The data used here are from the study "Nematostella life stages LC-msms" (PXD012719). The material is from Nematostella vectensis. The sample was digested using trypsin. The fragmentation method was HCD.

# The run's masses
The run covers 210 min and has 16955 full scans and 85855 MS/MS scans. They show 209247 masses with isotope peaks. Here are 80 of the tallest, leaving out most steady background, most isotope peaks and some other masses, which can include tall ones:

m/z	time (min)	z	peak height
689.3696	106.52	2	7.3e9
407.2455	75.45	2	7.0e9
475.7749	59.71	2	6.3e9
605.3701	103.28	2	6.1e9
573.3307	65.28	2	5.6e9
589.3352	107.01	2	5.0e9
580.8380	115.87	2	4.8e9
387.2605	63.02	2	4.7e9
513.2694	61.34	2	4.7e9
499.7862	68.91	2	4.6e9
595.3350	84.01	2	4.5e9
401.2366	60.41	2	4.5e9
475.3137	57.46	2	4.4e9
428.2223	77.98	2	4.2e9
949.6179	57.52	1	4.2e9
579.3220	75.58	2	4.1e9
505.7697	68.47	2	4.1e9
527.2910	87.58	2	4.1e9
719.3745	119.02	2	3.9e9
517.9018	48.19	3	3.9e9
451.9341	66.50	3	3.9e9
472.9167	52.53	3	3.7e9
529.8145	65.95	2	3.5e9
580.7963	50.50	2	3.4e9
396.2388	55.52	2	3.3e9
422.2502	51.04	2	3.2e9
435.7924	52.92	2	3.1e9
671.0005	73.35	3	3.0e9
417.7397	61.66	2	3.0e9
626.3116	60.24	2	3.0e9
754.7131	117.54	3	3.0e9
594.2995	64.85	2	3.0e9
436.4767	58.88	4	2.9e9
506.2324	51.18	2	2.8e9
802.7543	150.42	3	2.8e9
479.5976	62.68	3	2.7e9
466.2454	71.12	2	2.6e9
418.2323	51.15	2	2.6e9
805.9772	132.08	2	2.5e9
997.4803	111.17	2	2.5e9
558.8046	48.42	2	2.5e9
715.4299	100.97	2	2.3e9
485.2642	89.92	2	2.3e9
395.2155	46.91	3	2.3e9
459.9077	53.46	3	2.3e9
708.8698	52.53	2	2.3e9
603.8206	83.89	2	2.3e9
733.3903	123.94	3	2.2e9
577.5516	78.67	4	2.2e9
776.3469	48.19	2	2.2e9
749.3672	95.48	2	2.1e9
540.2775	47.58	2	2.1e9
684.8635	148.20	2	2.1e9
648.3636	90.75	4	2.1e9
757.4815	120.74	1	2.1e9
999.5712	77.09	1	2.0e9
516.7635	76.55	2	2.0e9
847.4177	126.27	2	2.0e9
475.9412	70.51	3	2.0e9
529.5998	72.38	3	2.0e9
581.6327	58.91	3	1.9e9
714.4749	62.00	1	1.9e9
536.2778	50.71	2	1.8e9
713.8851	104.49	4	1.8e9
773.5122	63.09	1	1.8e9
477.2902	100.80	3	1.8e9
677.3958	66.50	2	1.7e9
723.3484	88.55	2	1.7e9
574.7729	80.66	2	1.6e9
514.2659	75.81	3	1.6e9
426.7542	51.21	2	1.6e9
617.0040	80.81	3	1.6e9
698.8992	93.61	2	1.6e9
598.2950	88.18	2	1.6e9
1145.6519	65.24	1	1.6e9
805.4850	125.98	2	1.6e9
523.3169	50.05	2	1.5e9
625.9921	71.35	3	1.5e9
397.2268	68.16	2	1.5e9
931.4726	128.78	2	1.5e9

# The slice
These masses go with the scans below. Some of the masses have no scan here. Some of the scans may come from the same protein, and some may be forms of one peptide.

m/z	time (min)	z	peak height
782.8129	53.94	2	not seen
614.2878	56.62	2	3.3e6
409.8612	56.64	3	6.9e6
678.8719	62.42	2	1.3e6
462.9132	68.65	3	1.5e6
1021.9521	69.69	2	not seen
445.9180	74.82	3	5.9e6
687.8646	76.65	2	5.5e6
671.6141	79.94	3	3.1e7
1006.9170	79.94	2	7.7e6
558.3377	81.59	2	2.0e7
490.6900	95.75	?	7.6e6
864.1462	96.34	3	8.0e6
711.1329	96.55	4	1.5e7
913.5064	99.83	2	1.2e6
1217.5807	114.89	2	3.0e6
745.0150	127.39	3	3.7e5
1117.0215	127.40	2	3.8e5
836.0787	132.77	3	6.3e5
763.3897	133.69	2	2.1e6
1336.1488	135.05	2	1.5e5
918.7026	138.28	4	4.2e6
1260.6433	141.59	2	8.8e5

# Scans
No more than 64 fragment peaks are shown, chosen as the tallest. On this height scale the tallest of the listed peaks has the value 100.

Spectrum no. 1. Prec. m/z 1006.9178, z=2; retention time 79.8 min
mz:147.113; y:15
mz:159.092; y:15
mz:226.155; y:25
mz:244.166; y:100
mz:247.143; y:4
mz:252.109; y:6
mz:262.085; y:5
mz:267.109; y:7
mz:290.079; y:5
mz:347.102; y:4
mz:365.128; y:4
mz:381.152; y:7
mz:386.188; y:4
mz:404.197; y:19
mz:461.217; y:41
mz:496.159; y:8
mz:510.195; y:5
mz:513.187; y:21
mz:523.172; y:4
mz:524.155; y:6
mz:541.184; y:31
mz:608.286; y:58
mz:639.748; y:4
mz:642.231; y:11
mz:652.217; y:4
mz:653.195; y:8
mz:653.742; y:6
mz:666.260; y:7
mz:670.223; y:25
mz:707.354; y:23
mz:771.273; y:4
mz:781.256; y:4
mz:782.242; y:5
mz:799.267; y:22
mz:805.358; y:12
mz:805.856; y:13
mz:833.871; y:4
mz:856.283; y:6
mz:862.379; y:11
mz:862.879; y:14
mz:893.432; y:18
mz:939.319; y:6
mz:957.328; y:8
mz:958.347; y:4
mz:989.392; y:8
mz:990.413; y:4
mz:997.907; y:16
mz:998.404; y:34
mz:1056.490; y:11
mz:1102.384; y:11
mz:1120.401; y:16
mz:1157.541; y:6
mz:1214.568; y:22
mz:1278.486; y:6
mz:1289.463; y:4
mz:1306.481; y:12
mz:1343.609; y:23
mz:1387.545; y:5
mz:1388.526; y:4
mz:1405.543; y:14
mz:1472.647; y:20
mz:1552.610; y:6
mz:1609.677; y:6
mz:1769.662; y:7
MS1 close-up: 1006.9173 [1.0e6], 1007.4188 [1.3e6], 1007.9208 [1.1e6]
Peak assignments: 147.113 -> y1, 244.166 -> y2, 404.197 -> y3, 461.217 -> y4, 608.286 -> y5, 707.354 -> y6, 893.432 -> y7, 1056.490 -> y8, 1157.541 -> y9, 1214.568 -> y10, 1343.609 -> y11, 1472.647 -> y12, 805.358 -> y13^2+, 833.871 -> y14^2+, 862.379 -> y15^2+, 290.079 -> b2, 347.102 -> b3, 541.184 -> b5, 670.223 -> b6, 799.267 -> b7, 856.283 -> b8, 957.328 -> b9, 1120.401 -> b10, 1306.481 -> b11, 653.742 -> b11^2+, 1405.543 -> b12, 1552.610 -> b13, 1769.662 -> b15, 226.155 -> y2-18, 386.188 -> y3-18, 523.172 -> b5-18, 652.217 -> b6-18, 781.256 -> b7-18, 939.319 -> b9-18, 1102.384 -> b10-18, 1387.545 -> b12-18, 262.085 -> a2, 513.187 -> a5, 642.231 -> a6, 771.273 -> a7, 1278.486 -> a11, 997.907 -> precursor-18^2+, 998.404 -> precursor-17^2+, 247.143 -> internal VF, 252.109 -> internal GGH, 267.109 -> internal HE, 365.128 -> internal FGC(cam), 381.152 -> internal EGGH, 159.092 -> W immonium, 805.856 -> y13^2+ M+1, 862.879 -> y15^2+ M+1
Peptide call: C(cam)EGGHEEGTYWVFGC(cam)PK - 99%
Source protein: N.vectensis toxin 5 (A0A5J6KCM0)

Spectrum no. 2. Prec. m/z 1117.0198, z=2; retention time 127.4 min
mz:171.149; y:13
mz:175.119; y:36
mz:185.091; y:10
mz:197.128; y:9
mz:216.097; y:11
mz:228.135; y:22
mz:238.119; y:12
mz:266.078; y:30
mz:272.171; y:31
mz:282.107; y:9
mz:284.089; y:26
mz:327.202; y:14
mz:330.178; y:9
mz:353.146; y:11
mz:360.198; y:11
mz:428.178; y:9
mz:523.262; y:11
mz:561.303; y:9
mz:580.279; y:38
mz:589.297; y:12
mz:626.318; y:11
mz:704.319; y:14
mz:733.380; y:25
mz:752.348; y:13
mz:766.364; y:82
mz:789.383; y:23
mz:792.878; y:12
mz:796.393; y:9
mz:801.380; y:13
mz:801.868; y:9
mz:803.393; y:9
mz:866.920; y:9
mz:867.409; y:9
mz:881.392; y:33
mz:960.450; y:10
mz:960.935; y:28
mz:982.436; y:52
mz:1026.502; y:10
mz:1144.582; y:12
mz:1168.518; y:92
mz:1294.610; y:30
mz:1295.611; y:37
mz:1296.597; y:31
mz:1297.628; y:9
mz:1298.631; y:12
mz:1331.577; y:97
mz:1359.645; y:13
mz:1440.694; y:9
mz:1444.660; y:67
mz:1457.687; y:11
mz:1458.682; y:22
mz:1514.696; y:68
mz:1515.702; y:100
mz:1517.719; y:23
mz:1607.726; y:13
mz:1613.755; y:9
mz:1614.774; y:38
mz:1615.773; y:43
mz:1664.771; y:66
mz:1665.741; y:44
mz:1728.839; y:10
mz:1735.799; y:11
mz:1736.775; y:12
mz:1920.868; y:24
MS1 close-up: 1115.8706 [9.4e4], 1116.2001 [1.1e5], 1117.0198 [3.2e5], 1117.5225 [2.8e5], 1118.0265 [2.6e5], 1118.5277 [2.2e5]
Peak assignments: 175.119 -> y1, 360.198 -> y3, 523.262 -> y4, 580.279 -> y5, 766.364 -> y6, 881.392 -> y7, 982.436 -> y8, 1168.518 -> y9, 1331.577 -> y10, 1444.660 -> y11, 1607.726 -> y12, 1664.771 -> y13, 1735.799 -> y14, 960.450 -> y16^2+, 626.318 -> b7, 789.383 -> b8, 171.149 -> a2, 185.091 -> internal PS, 216.097 -> internal SAG, 589.297 -> internal PSAGYL
Peptide call: VVDPSAGYLYWTDWGYNAR - 99%
Source protein: EGF-like domain-containing protein (NEMVEDRAFT_v1g60176, A7RXU8)

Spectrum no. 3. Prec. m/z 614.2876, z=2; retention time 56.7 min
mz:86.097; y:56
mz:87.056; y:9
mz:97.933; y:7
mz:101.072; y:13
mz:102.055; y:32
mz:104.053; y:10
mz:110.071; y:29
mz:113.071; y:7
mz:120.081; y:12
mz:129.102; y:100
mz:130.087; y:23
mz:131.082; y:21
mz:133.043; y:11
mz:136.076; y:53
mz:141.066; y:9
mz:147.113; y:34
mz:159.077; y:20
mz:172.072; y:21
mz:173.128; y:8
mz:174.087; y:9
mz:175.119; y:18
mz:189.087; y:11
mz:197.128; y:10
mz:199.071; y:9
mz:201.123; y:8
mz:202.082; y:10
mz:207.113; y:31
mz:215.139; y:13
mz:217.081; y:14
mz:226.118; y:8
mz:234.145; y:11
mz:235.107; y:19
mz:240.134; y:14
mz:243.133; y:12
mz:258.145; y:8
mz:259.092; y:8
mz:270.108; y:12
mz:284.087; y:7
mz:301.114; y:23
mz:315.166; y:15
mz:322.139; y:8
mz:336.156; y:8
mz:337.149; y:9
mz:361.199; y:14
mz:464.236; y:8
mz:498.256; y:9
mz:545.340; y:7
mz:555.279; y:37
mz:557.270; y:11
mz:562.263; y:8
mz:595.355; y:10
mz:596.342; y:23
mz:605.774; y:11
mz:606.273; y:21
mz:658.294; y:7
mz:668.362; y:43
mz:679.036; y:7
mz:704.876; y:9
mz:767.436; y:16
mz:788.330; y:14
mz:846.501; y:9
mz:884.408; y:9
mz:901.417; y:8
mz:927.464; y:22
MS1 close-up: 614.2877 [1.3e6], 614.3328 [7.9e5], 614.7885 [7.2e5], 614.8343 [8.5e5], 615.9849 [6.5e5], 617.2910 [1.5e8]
Peak assignments: 175.119 -> y1, 361.199 -> y2, 498.256 -> y3, 555.279 -> y4, 668.362 -> y5, 767.436 -> y6, 927.464 -> y7, 464.236 -> y7^2+, 557.270 -> y9^2+, 172.072 -> b2, 301.114 -> b3, 284.087 -> b3-17, 87.056 -> a1, 605.774 -> precursor-17^2+, 86.097 -> L/I immonium, 102.055 -> E immonium, 110.071 -> H immonium, 133.043 -> C(cam) immonium
Peptide call: NGEC(cam)VLGHWR - 99%
Source protein: EGF-like domain-containing protein (NEMVEDRAFT_v1g60176, A7RXU8)

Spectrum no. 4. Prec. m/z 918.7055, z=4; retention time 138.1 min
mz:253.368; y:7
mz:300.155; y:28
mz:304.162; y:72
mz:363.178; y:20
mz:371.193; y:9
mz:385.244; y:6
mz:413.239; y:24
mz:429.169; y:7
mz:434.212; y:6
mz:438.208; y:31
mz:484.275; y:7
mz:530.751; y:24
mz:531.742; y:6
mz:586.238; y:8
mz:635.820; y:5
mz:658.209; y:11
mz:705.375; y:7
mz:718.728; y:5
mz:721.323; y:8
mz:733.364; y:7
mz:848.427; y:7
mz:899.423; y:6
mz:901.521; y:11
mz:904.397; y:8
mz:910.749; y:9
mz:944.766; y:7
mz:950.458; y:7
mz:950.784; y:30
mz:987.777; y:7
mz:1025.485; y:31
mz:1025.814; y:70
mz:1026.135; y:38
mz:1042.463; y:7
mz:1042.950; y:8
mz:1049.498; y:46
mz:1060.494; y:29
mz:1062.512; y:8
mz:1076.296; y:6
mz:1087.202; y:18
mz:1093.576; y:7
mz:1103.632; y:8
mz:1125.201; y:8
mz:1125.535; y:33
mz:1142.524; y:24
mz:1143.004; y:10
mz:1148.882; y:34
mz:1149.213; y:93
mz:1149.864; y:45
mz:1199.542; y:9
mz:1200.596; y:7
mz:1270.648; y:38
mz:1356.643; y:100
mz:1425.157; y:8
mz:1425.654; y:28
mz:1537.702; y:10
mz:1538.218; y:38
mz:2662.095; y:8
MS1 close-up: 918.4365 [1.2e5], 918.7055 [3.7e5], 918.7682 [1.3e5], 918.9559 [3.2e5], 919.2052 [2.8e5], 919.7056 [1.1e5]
Peak assignments: 304.162 -> y2, 438.208 -> y6^2+, 904.397 -> y13^2+, 1042.463 -> y15^2+, 1142.524 -> y17^2+, 1356.643 -> y21^2+, 1425.157 -> y22^2+, 950.458 -> y22^3+, 1537.702 -> y24^2+, 1025.485 -> y24^3+, 1125.201 -> y27^3+, 1148.882 -> y28^3+, 413.239 -> b4, 1200.596 -> b21-17^2+, 385.244 -> a4, 300.155 -> internal IAD, 363.178 -> internal PQH, 371.193 -> internal ADIA, 434.212 -> internal APQH, 950.784 -> y22^3+ M+1, 1025.814 -> y24^3+ M+1, 1125.535 -> y27^3+ M+1, 1149.213 -> y28^3+ M+1, 1425.654 -> y22^2+ M+1
Peptide call: LIADIAPQHPFAITVFENYLYYTDWNRDER with an M+1 precursor - 80%; else LIADIAPQ(deam)HPFAITVFENYLYYTDWNRDER - 10%
Either deamidation, or the instrument picked a heavier isotope.
Source protein: EGF-like domain-containing protein (NEMVEDRAFT_v1g60176, A7RXU8)

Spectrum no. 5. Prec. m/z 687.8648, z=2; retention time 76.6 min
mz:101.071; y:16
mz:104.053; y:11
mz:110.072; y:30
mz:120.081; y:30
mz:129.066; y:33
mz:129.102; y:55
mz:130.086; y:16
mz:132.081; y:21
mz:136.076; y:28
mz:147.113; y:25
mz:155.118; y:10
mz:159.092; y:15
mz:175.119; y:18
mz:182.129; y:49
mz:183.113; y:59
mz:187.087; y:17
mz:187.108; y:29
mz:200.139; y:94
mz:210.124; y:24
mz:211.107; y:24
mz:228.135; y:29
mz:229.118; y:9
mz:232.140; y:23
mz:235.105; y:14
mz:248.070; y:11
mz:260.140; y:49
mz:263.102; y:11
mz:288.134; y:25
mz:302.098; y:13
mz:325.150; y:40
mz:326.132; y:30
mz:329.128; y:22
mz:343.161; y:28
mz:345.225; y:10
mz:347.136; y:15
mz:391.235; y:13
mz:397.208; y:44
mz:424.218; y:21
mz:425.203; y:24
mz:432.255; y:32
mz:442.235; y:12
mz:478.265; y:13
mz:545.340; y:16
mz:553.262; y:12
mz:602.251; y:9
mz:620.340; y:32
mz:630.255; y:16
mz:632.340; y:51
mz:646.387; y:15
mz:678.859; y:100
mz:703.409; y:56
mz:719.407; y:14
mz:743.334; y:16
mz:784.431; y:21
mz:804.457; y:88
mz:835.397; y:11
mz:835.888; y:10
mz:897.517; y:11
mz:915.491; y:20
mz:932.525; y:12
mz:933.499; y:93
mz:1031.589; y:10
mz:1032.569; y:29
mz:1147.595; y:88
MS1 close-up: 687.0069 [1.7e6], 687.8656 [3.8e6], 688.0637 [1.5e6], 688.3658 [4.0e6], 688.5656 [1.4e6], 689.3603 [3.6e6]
Peak assignments: 175.119 -> y1, 232.140 -> y2, 345.225 -> y3, 432.255 -> y4, 545.340 -> y5, 646.387 -> y6, 703.409 -> y7, 804.457 -> y8, 933.499 -> y9, 1032.569 -> y10, 1147.595 -> y11, 228.135 -> b2, 343.161 -> b3, 915.491 -> y9-18, 210.124 -> b2-18, 211.107 -> b2-17, 325.150 -> b3-18, 326.132 -> b3-17, 424.218 -> b4-18, 425.203 -> b4-17, 553.262 -> b5-18, 101.071 -> a1, 200.139 -> a2, 678.859 -> precursor-18^2+, 229.118 -> internal VE
Peptide call: QVDVETGTLSIGR - 99%
Source protein: Cytosolic purine 5'-nucleotidase (NEMVEDRAFT_v1g179376, A7RLG5)

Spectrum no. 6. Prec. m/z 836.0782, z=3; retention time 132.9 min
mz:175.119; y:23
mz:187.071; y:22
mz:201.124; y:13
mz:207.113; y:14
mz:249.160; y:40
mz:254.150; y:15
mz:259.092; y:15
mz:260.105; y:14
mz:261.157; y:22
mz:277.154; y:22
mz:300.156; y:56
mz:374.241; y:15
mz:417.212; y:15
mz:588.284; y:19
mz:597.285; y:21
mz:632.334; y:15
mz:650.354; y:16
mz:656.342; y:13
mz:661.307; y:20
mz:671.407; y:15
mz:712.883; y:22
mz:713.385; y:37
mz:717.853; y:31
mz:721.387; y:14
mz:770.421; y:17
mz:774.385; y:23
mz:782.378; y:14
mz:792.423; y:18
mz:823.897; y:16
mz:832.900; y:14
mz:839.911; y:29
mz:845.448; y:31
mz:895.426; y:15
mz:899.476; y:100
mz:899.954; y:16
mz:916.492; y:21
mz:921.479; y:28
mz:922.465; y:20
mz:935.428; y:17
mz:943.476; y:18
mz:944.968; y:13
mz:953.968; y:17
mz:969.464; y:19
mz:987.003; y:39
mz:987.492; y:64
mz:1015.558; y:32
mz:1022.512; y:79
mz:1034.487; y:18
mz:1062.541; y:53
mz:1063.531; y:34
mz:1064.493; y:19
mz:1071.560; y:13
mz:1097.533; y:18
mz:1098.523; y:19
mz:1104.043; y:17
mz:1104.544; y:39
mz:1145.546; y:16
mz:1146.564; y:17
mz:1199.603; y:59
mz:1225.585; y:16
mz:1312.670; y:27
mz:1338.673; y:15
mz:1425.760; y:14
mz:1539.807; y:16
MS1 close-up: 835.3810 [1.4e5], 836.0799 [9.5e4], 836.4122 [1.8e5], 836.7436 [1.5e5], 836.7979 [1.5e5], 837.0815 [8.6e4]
Peak assignments: 175.119 -> y1, 899.476 -> y7, 1062.541 -> y8, 1199.603 -> y9, 1312.670 -> y10, 1425.760 -> y11, 713.385 -> y11^2+, 1539.807 -> y12, 770.421 -> y12^2+, 899.954 -> y14^2+, 943.476 -> y15^2+, 987.003 -> y16^2+, 1022.512 -> y17^2+, 1104.043 -> y18^2+, 187.071 -> b2, 300.156 -> b3, 1104.544 -> y18^2+ M+1
Peptide call: ADLYASSC(cam)VNLLHYPFGYLFR - 99%
Source protein: Cytosolic purine 5'-nucleotidase (NEMVEDRAFT_v1g179376, A7RLG5)

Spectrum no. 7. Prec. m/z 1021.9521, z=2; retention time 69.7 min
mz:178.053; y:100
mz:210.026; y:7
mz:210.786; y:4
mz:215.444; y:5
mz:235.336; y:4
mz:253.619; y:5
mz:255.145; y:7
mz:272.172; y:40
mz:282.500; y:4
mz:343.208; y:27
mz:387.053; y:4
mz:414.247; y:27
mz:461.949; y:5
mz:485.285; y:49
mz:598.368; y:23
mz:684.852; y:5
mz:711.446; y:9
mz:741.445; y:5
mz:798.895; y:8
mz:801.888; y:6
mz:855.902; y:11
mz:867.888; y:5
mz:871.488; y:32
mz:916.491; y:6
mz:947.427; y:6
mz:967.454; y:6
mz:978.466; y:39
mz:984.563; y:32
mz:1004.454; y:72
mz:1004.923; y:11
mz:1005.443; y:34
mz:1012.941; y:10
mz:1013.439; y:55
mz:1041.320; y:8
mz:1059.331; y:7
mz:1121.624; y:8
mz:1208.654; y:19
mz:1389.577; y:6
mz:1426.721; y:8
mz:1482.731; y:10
Peak assignments: 272.172 -> y2, 343.208 -> y3, 414.247 -> y4, 485.285 -> y5, 598.368 -> y6, 711.446 -> y7, 871.488 -> y8, 984.563 -> y9, 1121.624 -> y10, 1208.654 -> y11, 684.852 -> y12^2+, 1482.731 -> y14, 798.895 -> y15^2+, 855.902 -> y16^2+, 1059.331 -> b10, 255.145 -> y2-17, 1041.320 -> b10-18, 1012.941 -> precursor-18^2+, 1013.439 -> precursor-17^2+
Peptide call: C(cam)GDNNGGC(cam)SHLC(cam)LLAAAPR - 99%
Source protein: EGF-like domain-containing protein (NEMVEDRAFT_v1g60176, A7RXU8)

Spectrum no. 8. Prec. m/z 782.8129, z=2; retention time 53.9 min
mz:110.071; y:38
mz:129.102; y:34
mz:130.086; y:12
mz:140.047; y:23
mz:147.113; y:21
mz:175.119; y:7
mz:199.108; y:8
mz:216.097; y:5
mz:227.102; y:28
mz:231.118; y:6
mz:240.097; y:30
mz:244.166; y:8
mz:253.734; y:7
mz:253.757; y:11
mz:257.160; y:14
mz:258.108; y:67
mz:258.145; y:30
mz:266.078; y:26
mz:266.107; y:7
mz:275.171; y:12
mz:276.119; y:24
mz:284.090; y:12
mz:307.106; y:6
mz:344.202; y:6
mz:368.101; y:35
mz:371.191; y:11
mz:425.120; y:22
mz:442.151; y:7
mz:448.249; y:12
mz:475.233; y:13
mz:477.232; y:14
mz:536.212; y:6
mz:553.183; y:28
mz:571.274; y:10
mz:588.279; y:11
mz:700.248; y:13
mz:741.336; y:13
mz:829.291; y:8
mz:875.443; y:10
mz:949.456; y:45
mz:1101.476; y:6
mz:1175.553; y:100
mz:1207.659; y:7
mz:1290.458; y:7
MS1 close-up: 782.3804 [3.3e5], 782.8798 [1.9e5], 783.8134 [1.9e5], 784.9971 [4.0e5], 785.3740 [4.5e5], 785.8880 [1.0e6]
Peak assignments: 147.113 -> y1, 275.171 -> y2, 477.232 -> y4, 368.101 -> b3, 425.120 -> b4, 553.183 -> b5, 700.248 -> b6, 829.291 -> b7, 1290.458 -> b11, 129.102 -> y1-18, 130.086 -> y1-17, 257.160 -> y2-18, 258.145 -> y2-17, 536.212 -> internal FEC(cam)V, 110.071 -> H immonium
Peptide call: C(pyrocam)SHGQFEC(cam)VSDQK - 70%
Source protein: EGF-like domain-containing protein (NEMVEDRAFT_v1g60176, A7RXU8), if the peptide is right

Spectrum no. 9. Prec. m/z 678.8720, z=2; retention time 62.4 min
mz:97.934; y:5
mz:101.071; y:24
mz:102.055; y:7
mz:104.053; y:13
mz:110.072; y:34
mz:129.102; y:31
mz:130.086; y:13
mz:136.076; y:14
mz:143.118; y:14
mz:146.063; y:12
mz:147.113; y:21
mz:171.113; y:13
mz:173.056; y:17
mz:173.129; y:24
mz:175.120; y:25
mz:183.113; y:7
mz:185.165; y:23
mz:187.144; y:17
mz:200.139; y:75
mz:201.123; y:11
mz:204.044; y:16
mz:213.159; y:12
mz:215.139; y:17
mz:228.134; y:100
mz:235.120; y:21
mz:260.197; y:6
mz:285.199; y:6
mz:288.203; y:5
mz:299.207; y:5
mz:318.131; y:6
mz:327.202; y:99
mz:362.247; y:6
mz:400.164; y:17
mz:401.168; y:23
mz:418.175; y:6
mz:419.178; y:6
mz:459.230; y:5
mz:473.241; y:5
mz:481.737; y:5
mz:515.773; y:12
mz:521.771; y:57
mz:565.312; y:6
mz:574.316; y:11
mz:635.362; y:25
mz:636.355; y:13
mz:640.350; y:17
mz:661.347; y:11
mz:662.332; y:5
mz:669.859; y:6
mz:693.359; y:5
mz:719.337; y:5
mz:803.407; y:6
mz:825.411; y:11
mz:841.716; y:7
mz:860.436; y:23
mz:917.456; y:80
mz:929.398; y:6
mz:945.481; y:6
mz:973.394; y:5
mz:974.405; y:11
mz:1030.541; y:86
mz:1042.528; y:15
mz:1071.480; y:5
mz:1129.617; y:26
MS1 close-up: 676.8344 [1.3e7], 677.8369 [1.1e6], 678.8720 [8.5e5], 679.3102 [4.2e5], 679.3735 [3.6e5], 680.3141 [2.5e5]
Peak assignments: 175.120 -> y1, 288.203 -> y2, 640.350 -> y6, 803.407 -> y7, 860.436 -> y8, 917.456 -> y9, 459.230 -> y9^2+, 1030.541 -> y10, 515.773 -> y10^2+, 1129.617 -> y11, 565.312 -> y11^2+, 228.134 -> b2, 327.202 -> b3, 200.139 -> a2, 299.207 -> a3, 669.859 -> precursor-18^2+, 143.118 -> internal IG-28, 171.113 -> internal IG, 185.165 -> internal LV-28, 213.159 -> internal LV, 110.072 -> H immonium, 136.076 -> Y immonium
Peptide call: NLVIGGYGTGHIR - 99%
Source protein: WD repeat-containing protein 54 beta-propeller domain-containing protein (NEMVEDRAFT_v1g166198, A7S438)

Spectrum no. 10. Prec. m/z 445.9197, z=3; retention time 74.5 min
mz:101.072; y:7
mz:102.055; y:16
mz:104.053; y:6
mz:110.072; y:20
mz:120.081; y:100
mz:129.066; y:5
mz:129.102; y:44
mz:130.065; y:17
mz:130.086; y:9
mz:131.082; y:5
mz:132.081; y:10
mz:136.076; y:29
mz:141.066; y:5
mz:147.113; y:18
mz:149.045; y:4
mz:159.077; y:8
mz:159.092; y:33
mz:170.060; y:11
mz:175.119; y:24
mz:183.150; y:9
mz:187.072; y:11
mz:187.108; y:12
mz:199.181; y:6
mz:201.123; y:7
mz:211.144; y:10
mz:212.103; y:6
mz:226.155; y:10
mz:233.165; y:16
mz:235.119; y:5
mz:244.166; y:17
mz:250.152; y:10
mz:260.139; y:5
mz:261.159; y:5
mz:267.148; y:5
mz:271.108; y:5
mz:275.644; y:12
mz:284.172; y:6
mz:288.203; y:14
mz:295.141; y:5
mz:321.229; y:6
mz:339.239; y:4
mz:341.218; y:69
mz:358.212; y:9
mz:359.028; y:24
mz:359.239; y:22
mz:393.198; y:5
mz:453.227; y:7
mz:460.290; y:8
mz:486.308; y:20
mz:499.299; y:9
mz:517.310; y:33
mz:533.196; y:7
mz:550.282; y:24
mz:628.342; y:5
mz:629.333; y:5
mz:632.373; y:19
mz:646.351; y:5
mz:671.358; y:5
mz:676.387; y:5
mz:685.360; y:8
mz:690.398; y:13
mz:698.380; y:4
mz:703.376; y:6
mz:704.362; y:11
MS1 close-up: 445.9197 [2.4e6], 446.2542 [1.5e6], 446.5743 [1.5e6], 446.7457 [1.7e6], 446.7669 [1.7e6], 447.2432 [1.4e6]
Peak assignments: 175.119 -> y1, 288.203 -> y2, 359.239 -> y3, 460.290 -> y4, 517.310 -> y5, 646.351 -> y6, 703.376 -> y7, 226.155 -> b2, 339.239 -> b3, 486.308 -> b4, 690.398 -> b6, 499.299 -> y5-18, 250.152 -> y5-18^2+, 628.342 -> y6-18, 685.360 -> y7-18, 321.229 -> b3-18, 358.212 -> internal PLF, 102.055 -> E immonium, 120.081 -> F immonium
Peptide call: KPLFFGEGTALR - 99%
Source protein: Cytosolic purine 5'-nucleotidase (NEMVEDRAFT_v1g179376, A7RLG5)

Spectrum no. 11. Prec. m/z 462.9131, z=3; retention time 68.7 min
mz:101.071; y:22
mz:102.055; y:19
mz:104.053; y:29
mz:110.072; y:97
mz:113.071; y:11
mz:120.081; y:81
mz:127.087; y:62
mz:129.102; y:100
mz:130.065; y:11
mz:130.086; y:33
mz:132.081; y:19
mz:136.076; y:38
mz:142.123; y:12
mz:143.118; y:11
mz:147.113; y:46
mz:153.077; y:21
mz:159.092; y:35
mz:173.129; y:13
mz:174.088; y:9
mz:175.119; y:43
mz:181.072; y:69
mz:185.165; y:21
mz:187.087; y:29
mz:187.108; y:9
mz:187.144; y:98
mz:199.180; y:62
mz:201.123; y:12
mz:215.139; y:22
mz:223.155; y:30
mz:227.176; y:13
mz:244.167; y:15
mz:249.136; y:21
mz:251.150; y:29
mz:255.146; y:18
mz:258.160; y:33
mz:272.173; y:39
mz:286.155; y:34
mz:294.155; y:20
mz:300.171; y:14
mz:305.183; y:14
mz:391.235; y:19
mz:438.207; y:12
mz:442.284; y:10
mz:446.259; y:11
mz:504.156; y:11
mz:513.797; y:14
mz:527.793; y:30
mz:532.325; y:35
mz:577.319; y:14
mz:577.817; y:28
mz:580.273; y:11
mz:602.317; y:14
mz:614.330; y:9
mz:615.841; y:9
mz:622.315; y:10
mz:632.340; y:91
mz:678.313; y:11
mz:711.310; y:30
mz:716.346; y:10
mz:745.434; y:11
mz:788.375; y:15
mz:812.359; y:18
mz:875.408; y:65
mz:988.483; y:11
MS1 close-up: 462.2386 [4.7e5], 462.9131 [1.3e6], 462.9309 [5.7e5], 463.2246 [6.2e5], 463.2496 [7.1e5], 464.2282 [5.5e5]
Peak assignments: 147.113 -> y1, 244.167 -> y2, 602.317 -> y5, 788.375 -> y7, 875.408 -> y8, 438.207 -> y8^2+, 988.483 -> y9, 286.155 -> b2, 129.102 -> y1-18, 130.086 -> y1-17, 258.160 -> a2, 102.055 -> E immonium, 159.092 -> W immonium
Peptide call: VWLISGEDDKPK - 99%
Source protein: WD repeat-containing protein 54 beta-propeller domain-containing protein (NEMVEDRAFT_v1g166198, A7S438)

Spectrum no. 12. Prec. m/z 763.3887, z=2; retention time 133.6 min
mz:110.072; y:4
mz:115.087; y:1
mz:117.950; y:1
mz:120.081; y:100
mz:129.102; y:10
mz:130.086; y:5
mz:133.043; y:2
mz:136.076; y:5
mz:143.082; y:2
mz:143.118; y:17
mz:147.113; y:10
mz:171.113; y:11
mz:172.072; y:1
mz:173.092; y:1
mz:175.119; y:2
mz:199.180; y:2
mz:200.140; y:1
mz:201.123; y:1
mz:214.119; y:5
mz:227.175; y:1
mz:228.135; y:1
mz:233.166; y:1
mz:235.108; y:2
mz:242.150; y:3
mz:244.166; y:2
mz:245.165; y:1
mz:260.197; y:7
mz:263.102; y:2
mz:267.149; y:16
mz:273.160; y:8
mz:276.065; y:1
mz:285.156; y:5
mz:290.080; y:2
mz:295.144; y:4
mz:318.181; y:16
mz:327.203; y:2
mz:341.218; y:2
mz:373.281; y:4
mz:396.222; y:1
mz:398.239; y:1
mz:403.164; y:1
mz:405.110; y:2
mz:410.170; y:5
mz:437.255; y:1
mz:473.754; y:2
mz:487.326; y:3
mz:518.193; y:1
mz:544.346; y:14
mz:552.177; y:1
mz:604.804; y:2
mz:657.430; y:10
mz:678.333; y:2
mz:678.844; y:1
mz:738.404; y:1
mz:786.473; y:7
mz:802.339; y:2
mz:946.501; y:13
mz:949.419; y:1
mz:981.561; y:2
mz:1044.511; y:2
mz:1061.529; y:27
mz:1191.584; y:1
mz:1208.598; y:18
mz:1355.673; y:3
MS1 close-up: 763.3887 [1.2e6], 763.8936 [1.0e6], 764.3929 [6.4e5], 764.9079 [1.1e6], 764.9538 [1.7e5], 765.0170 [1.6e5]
Peak assignments: 147.113 -> y1, 260.197 -> y2, 373.281 -> y3, 487.326 -> y4, 544.346 -> y5, 657.430 -> y6, 786.473 -> y7, 946.501 -> y8, 473.754 -> y8^2+, 1061.529 -> y9, 1208.598 -> y10, 604.804 -> y10^2+, 1355.673 -> y11, 678.333 -> y11^2+, 171.113 -> b2, 318.181 -> b3, 129.102 -> y1-18, 130.086 -> y1-17, 1044.511 -> y9-17, 143.118 -> a2, 172.072 -> internal GN, 199.180 -> internal LL-28, 200.140 -> internal NL-28, 227.175 -> internal LL, 228.135 -> internal NL, 235.108 -> internal FD-28, 263.102 -> internal FD, 267.149 -> internal FF-28, 276.065 -> internal DC(cam), 285.156 -> internal LGN, 290.080 -> internal C(cam)E, 295.144 -> internal FF, 341.218 -> internal NLL, 398.239 -> internal LGNL, 403.164 -> internal C(cam)EL, 405.110 -> internal DC(cam)E, 410.170 -> internal FFD, 518.193 -> internal DC(cam)EL, 552.177 -> internal FDC(cam)E, 120.081 -> F immonium, 133.043 -> C(cam) immonium
Peptide call: GLFFDC(cam)ELGNLLK - 99%
Source protein: Cytosolic purine 5'-nucleotidase (NEMVEDRAFT_v1g179376, A7RLG5)

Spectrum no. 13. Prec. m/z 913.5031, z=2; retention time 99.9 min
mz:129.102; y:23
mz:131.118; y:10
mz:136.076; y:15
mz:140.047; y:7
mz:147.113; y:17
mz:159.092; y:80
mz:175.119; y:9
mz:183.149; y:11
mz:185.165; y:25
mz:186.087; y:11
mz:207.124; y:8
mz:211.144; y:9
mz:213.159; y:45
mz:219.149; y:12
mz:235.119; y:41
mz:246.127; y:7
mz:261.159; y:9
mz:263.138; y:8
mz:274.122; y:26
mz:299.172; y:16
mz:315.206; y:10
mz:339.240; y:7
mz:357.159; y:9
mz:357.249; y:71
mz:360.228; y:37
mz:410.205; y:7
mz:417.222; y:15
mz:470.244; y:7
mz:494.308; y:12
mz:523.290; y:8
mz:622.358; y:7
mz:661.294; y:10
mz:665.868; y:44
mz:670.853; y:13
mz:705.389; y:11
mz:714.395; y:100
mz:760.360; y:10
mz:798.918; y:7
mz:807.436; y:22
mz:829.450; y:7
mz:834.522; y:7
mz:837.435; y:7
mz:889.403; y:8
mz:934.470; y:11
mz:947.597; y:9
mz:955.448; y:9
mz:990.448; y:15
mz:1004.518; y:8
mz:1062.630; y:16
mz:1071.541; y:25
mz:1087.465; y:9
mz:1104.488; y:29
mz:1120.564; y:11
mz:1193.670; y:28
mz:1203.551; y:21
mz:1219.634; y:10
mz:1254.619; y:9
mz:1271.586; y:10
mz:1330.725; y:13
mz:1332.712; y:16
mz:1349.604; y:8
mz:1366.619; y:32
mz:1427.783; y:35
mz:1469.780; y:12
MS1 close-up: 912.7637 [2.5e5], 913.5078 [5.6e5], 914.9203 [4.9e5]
Peak assignments: 147.113 -> y1, 357.249 -> y3, 494.308 -> y4, 834.522 -> y7, 947.597 -> y8, 1062.630 -> y9, 1193.670 -> y10, 1330.725 -> y11, 665.868 -> y11^2+, 1427.783 -> y12, 714.395 -> y12^2+, 807.436 -> y13^2+, 213.159 -> b2, 1120.564 -> b9, 1219.634 -> b10, 1332.712 -> b11, 1469.780 -> b12, 129.102 -> y1-18, 339.240 -> y3-18, 705.389 -> y12-18^2+, 798.918 -> y13-17^2+, 185.165 -> a2, 183.149 -> internal PL-28, 207.124 -> internal PH-28, 211.144 -> internal PL, 235.119 -> internal PH, 159.092 -> W immonium
Peptide call: VLWPHMDIQVLHPLK - 90%
Source protein: EGF-like domain-containing protein (NEMVEDRAFT_v1g60176, A7RXU8)

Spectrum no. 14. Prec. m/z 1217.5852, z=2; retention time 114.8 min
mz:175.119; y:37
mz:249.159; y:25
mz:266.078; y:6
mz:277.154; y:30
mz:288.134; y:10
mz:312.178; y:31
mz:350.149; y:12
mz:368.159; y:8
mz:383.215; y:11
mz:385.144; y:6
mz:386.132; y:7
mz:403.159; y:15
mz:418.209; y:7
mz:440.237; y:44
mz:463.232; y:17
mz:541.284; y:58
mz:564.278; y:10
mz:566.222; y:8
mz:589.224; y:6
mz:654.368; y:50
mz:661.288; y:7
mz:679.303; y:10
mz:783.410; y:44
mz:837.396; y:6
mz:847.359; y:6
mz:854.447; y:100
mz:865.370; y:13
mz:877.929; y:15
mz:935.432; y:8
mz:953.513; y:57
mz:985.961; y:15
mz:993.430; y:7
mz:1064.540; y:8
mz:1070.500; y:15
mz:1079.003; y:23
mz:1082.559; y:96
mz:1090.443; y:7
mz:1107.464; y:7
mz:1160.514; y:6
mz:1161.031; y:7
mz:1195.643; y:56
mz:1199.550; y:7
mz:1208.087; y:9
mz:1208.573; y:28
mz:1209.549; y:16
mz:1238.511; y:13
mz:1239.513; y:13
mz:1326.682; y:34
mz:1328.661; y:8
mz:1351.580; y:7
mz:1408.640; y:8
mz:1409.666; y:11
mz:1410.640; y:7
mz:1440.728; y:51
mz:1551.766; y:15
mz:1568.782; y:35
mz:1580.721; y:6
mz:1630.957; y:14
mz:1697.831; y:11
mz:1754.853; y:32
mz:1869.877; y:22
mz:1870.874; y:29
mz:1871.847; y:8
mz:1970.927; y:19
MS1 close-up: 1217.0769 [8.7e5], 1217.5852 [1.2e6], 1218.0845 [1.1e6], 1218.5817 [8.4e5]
Peak assignments: 175.119 -> y1, 312.178 -> y2, 383.215 -> y3, 440.237 -> y4, 541.284 -> y5, 654.368 -> y6, 783.410 -> y7, 854.447 -> y8, 953.513 -> y9, 1082.559 -> y10, 1195.643 -> y11, 1326.682 -> y12, 1440.728 -> y13, 1568.782 -> y14, 1697.831 -> y15, 1754.853 -> y16, 877.929 -> y16^2+, 1869.877 -> y17, 935.432 -> y17^2+, 1970.927 -> y18, 985.961 -> y18^2+, 1079.003 -> y19^2+, 277.154 -> b2, 463.232 -> b3, 564.278 -> b4, 679.303 -> b5, 865.370 -> b7, 993.430 -> b8, 1107.464 -> b9, 1238.511 -> b10, 1064.540 -> y10-18, 1551.766 -> y14-17, 1070.500 -> y19-17^2+, 661.288 -> b5-18, 847.359 -> b7-18, 1090.443 -> b9-17, 249.159 -> a2, 1208.087 -> precursor-18^2+, 1208.573 -> precursor-17^2+, 288.134 -> internal WT, 350.149 -> internal YW, 403.159 -> internal WTD, 566.222 -> internal YWTD, 1239.513 -> b10 M+1, 1870.874 -> y17 M+1
Peptide call: IYWTDGEQNMIEVAELTGAHR with an M+1 precursor - 99%
Source protein: EGF-like domain-containing protein (NEMVEDRAFT_v1g60176, A7RXU8)

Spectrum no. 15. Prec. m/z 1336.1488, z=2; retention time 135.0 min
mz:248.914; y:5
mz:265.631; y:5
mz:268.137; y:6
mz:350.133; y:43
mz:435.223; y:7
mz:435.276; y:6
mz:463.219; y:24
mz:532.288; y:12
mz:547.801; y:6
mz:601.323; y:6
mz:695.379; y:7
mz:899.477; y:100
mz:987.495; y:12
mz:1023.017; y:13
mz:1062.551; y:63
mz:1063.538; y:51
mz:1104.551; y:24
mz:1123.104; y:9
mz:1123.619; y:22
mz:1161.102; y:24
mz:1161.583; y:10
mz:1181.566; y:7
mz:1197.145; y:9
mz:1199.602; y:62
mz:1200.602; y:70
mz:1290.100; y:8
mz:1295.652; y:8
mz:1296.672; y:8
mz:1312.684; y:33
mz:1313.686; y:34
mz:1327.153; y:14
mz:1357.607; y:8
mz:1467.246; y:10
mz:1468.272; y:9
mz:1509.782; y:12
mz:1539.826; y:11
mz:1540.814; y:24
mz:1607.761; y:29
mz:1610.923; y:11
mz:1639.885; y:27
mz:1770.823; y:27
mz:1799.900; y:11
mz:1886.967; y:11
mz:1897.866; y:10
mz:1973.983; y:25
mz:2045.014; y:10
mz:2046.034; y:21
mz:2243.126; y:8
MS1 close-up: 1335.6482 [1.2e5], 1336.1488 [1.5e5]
Peak assignments: 435.276 -> y3, 899.477 -> y7, 1062.551 -> y8, 1199.602 -> y9, 1312.684 -> y10, 1540.814 -> y12, 1639.885 -> y13, 1799.900 -> y14, 1886.967 -> y15, 1973.983 -> y16, 987.495 -> y16^2+, 2045.014 -> y17, 1023.017 -> y17^2+, 1104.551 -> y18^2+, 1161.102 -> y19^2+, 350.133 -> b3, 463.219 -> b4, 1295.652 -> y10-17, 1327.153 -> precursor-17^2+, 1200.602 -> y9 M+1, 1313.686 -> y10 M+1, 2046.034 -> y17 M+1
Peptide call: YADLYASSC(cam)VN(deam)LLHYPFGYLFR with an M+1 precursor - 75%; else YADLYASSC(cam)VNLLHYPFGYLFR with an M+2 precursor - 15%
Either deamidation, or the instrument picked a heavier isotope.
Source protein: Cytosolic purine 5'-nucleotidase (NEMVEDRAFT_v1g179376, A7RLG5)

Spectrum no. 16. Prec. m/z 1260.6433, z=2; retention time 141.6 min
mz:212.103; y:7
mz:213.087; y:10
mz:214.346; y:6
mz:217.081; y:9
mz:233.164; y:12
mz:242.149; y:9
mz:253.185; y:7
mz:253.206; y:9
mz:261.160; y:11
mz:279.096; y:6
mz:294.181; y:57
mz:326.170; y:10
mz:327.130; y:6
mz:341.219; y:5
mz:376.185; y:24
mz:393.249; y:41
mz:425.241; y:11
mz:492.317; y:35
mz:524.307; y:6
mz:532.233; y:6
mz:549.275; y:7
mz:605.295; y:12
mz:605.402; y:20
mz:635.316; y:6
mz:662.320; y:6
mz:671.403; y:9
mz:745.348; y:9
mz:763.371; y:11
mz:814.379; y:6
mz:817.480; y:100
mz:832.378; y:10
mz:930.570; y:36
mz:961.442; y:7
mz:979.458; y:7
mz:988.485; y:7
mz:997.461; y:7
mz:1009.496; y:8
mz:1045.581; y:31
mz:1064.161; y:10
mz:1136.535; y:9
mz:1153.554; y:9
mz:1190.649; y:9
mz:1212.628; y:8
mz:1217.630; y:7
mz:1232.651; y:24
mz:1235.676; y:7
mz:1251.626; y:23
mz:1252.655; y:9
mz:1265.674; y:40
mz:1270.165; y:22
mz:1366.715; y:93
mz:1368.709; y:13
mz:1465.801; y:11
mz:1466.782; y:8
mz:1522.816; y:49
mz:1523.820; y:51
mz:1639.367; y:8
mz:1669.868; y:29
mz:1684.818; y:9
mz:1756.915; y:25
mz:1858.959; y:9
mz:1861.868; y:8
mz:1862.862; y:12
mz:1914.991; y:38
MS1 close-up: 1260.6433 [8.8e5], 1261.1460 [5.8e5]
Peak assignments: 294.181 -> y2, 393.249 -> y3, 492.317 -> y4, 605.402 -> y5, 817.480 -> y7, 930.570 -> y8, 1045.581 -> y9, 1265.674 -> y11, 1366.715 -> y12, 1465.801 -> y13, 1522.816 -> y14, 1669.868 -> y15, 1756.915 -> y16, 1914.991 -> y18, 261.160 -> b2, 376.185 -> b3, 605.295 -> b5, 662.320 -> b6, 763.371 -> b7, 997.461 -> b9, 1153.554 -> b11, 1190.649 -> y10-18, 745.348 -> b7-18, 832.378 -> b8-18, 979.458 -> b9-18, 1136.535 -> b11-17, 233.164 -> a2, 1251.626 -> precursor-17^2+, 213.087 -> internal PD, 217.081 -> internal DT, 279.096 -> internal YD, 326.170 -> internal DLP, 425.241 -> internal PDIV, 524.307 -> internal PDIVV, 1523.820 -> y14 M+1
Peptide call: FLDTQGTSFGVTGYDLPDIVVFK with an M+1 precursor - 99%
Source protein: WD repeat-containing protein 54 beta-propeller domain-containing protein (NEMVEDRAFT_v1g166198, A7S438)

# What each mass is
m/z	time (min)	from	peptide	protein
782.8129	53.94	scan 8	C(pyrocam)SHGQFEC(cam)VSDQK (uncertain)	EGF-like domain-containing protein (A7RXU8), if the peptide is right
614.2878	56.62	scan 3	NGEC(cam)VLGHWR	EGF-like domain-containing protein (A7RXU8)
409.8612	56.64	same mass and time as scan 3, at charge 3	NGEC(cam)VLGHWR	EGF-like domain-containing protein (A7RXU8)
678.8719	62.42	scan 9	NLVIGGYGTGHIR	WD repeat-containing protein 54 beta-propeller domain-containing protein (A7S438)
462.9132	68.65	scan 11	VWLISGEDDKPK	WD repeat-containing protein 54 beta-propeller domain-containing protein (A7S438)
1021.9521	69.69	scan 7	C(cam)GDNNGGC(cam)SHLC(cam)LLAAAPR	EGF-like domain-containing protein (A7RXU8)
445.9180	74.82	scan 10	KPLFFGEGTALR	Cytosolic purine 5'-nucleotidase (A7RLG5)
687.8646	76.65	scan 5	QVDVETGTLSIGR	Cytosolic purine 5'-nucleotidase (A7RLG5)
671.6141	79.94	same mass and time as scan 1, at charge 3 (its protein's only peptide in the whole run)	C(cam)EGGHEEGTYWVFGC(cam)PK	N.vectensis toxin 5 (A0A5J6KCM0) (rests on one peptide)
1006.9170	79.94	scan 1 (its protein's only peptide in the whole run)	C(cam)EGGHEEGTYWVFGC(cam)PK	N.vectensis toxin 5 (A0A5J6KCM0) (rests on one peptide)
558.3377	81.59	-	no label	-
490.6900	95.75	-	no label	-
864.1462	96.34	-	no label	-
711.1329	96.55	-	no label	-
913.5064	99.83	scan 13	VLWPHMDIQVLHPLK	EGF-like domain-containing protein (A7RXU8)
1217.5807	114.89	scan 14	IYWTDGEQNMIEVAELTGAHR with an M+1 precursor	EGF-like domain-containing protein (A7RXU8)
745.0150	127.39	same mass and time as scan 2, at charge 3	VVDPSAGYLYWTDWGYNAR	EGF-like domain-containing protein (A7RXU8)
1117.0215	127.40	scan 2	VVDPSAGYLYWTDWGYNAR	EGF-like domain-containing protein (A7RXU8)
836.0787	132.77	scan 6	ADLYASSC(cam)VNLLHYPFGYLFR	Cytosolic purine 5'-nucleotidase (A7RLG5)
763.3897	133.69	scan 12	GLFFDC(cam)ELGNLLK	Cytosolic purine 5'-nucleotidase (A7RLG5)
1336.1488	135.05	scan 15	YADLYASSC(cam)VN(deam)LLHYPFGYLFR with an M+1 precursor (uncertain)	Cytosolic purine 5'-nucleotidase (A7RLG5)
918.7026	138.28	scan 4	LIADIAPQHPFAITVFENYLYYTDWNRDER with an M+1 precursor (uncertain)	EGF-like domain-containing protein (A7RXU8)
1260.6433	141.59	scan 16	FLDTQGTSFGVTGYDLPDIVVFK with an M+1 precursor	WD repeat-containing protein 54 beta-propeller domain-containing protein (A7S438)

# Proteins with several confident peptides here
- Scans 2, 3, 4, 7, 13 and 14: 6 peptides of EGF-like domain-containing protein (NEMVEDRAFT_v1g60176, A7RXU8). These scans cover residues 216-225, 493-513, 528-546, 604-633, 652-666 and 674-692 of its 711 residues. Scan 8 may belong here too.
- Scans 5, 6, 10, 12 and 15: 5 peptides of Cytosolic purine 5'-nucleotidase (NEMVEDRAFT_v1g179376, A7RLG5). These scans cover residues 91-103, 283-307 and 449-470 of its 560 residues.
- Scans 9, 11 and 16: 3 peptides of WD repeat-containing protein 54 beta-propeller domain-containing protein (NEMVEDRAFT_v1g166198, A7S438). These scans cover residues 216-228, 271-282 and 301-323 of its 324 residues.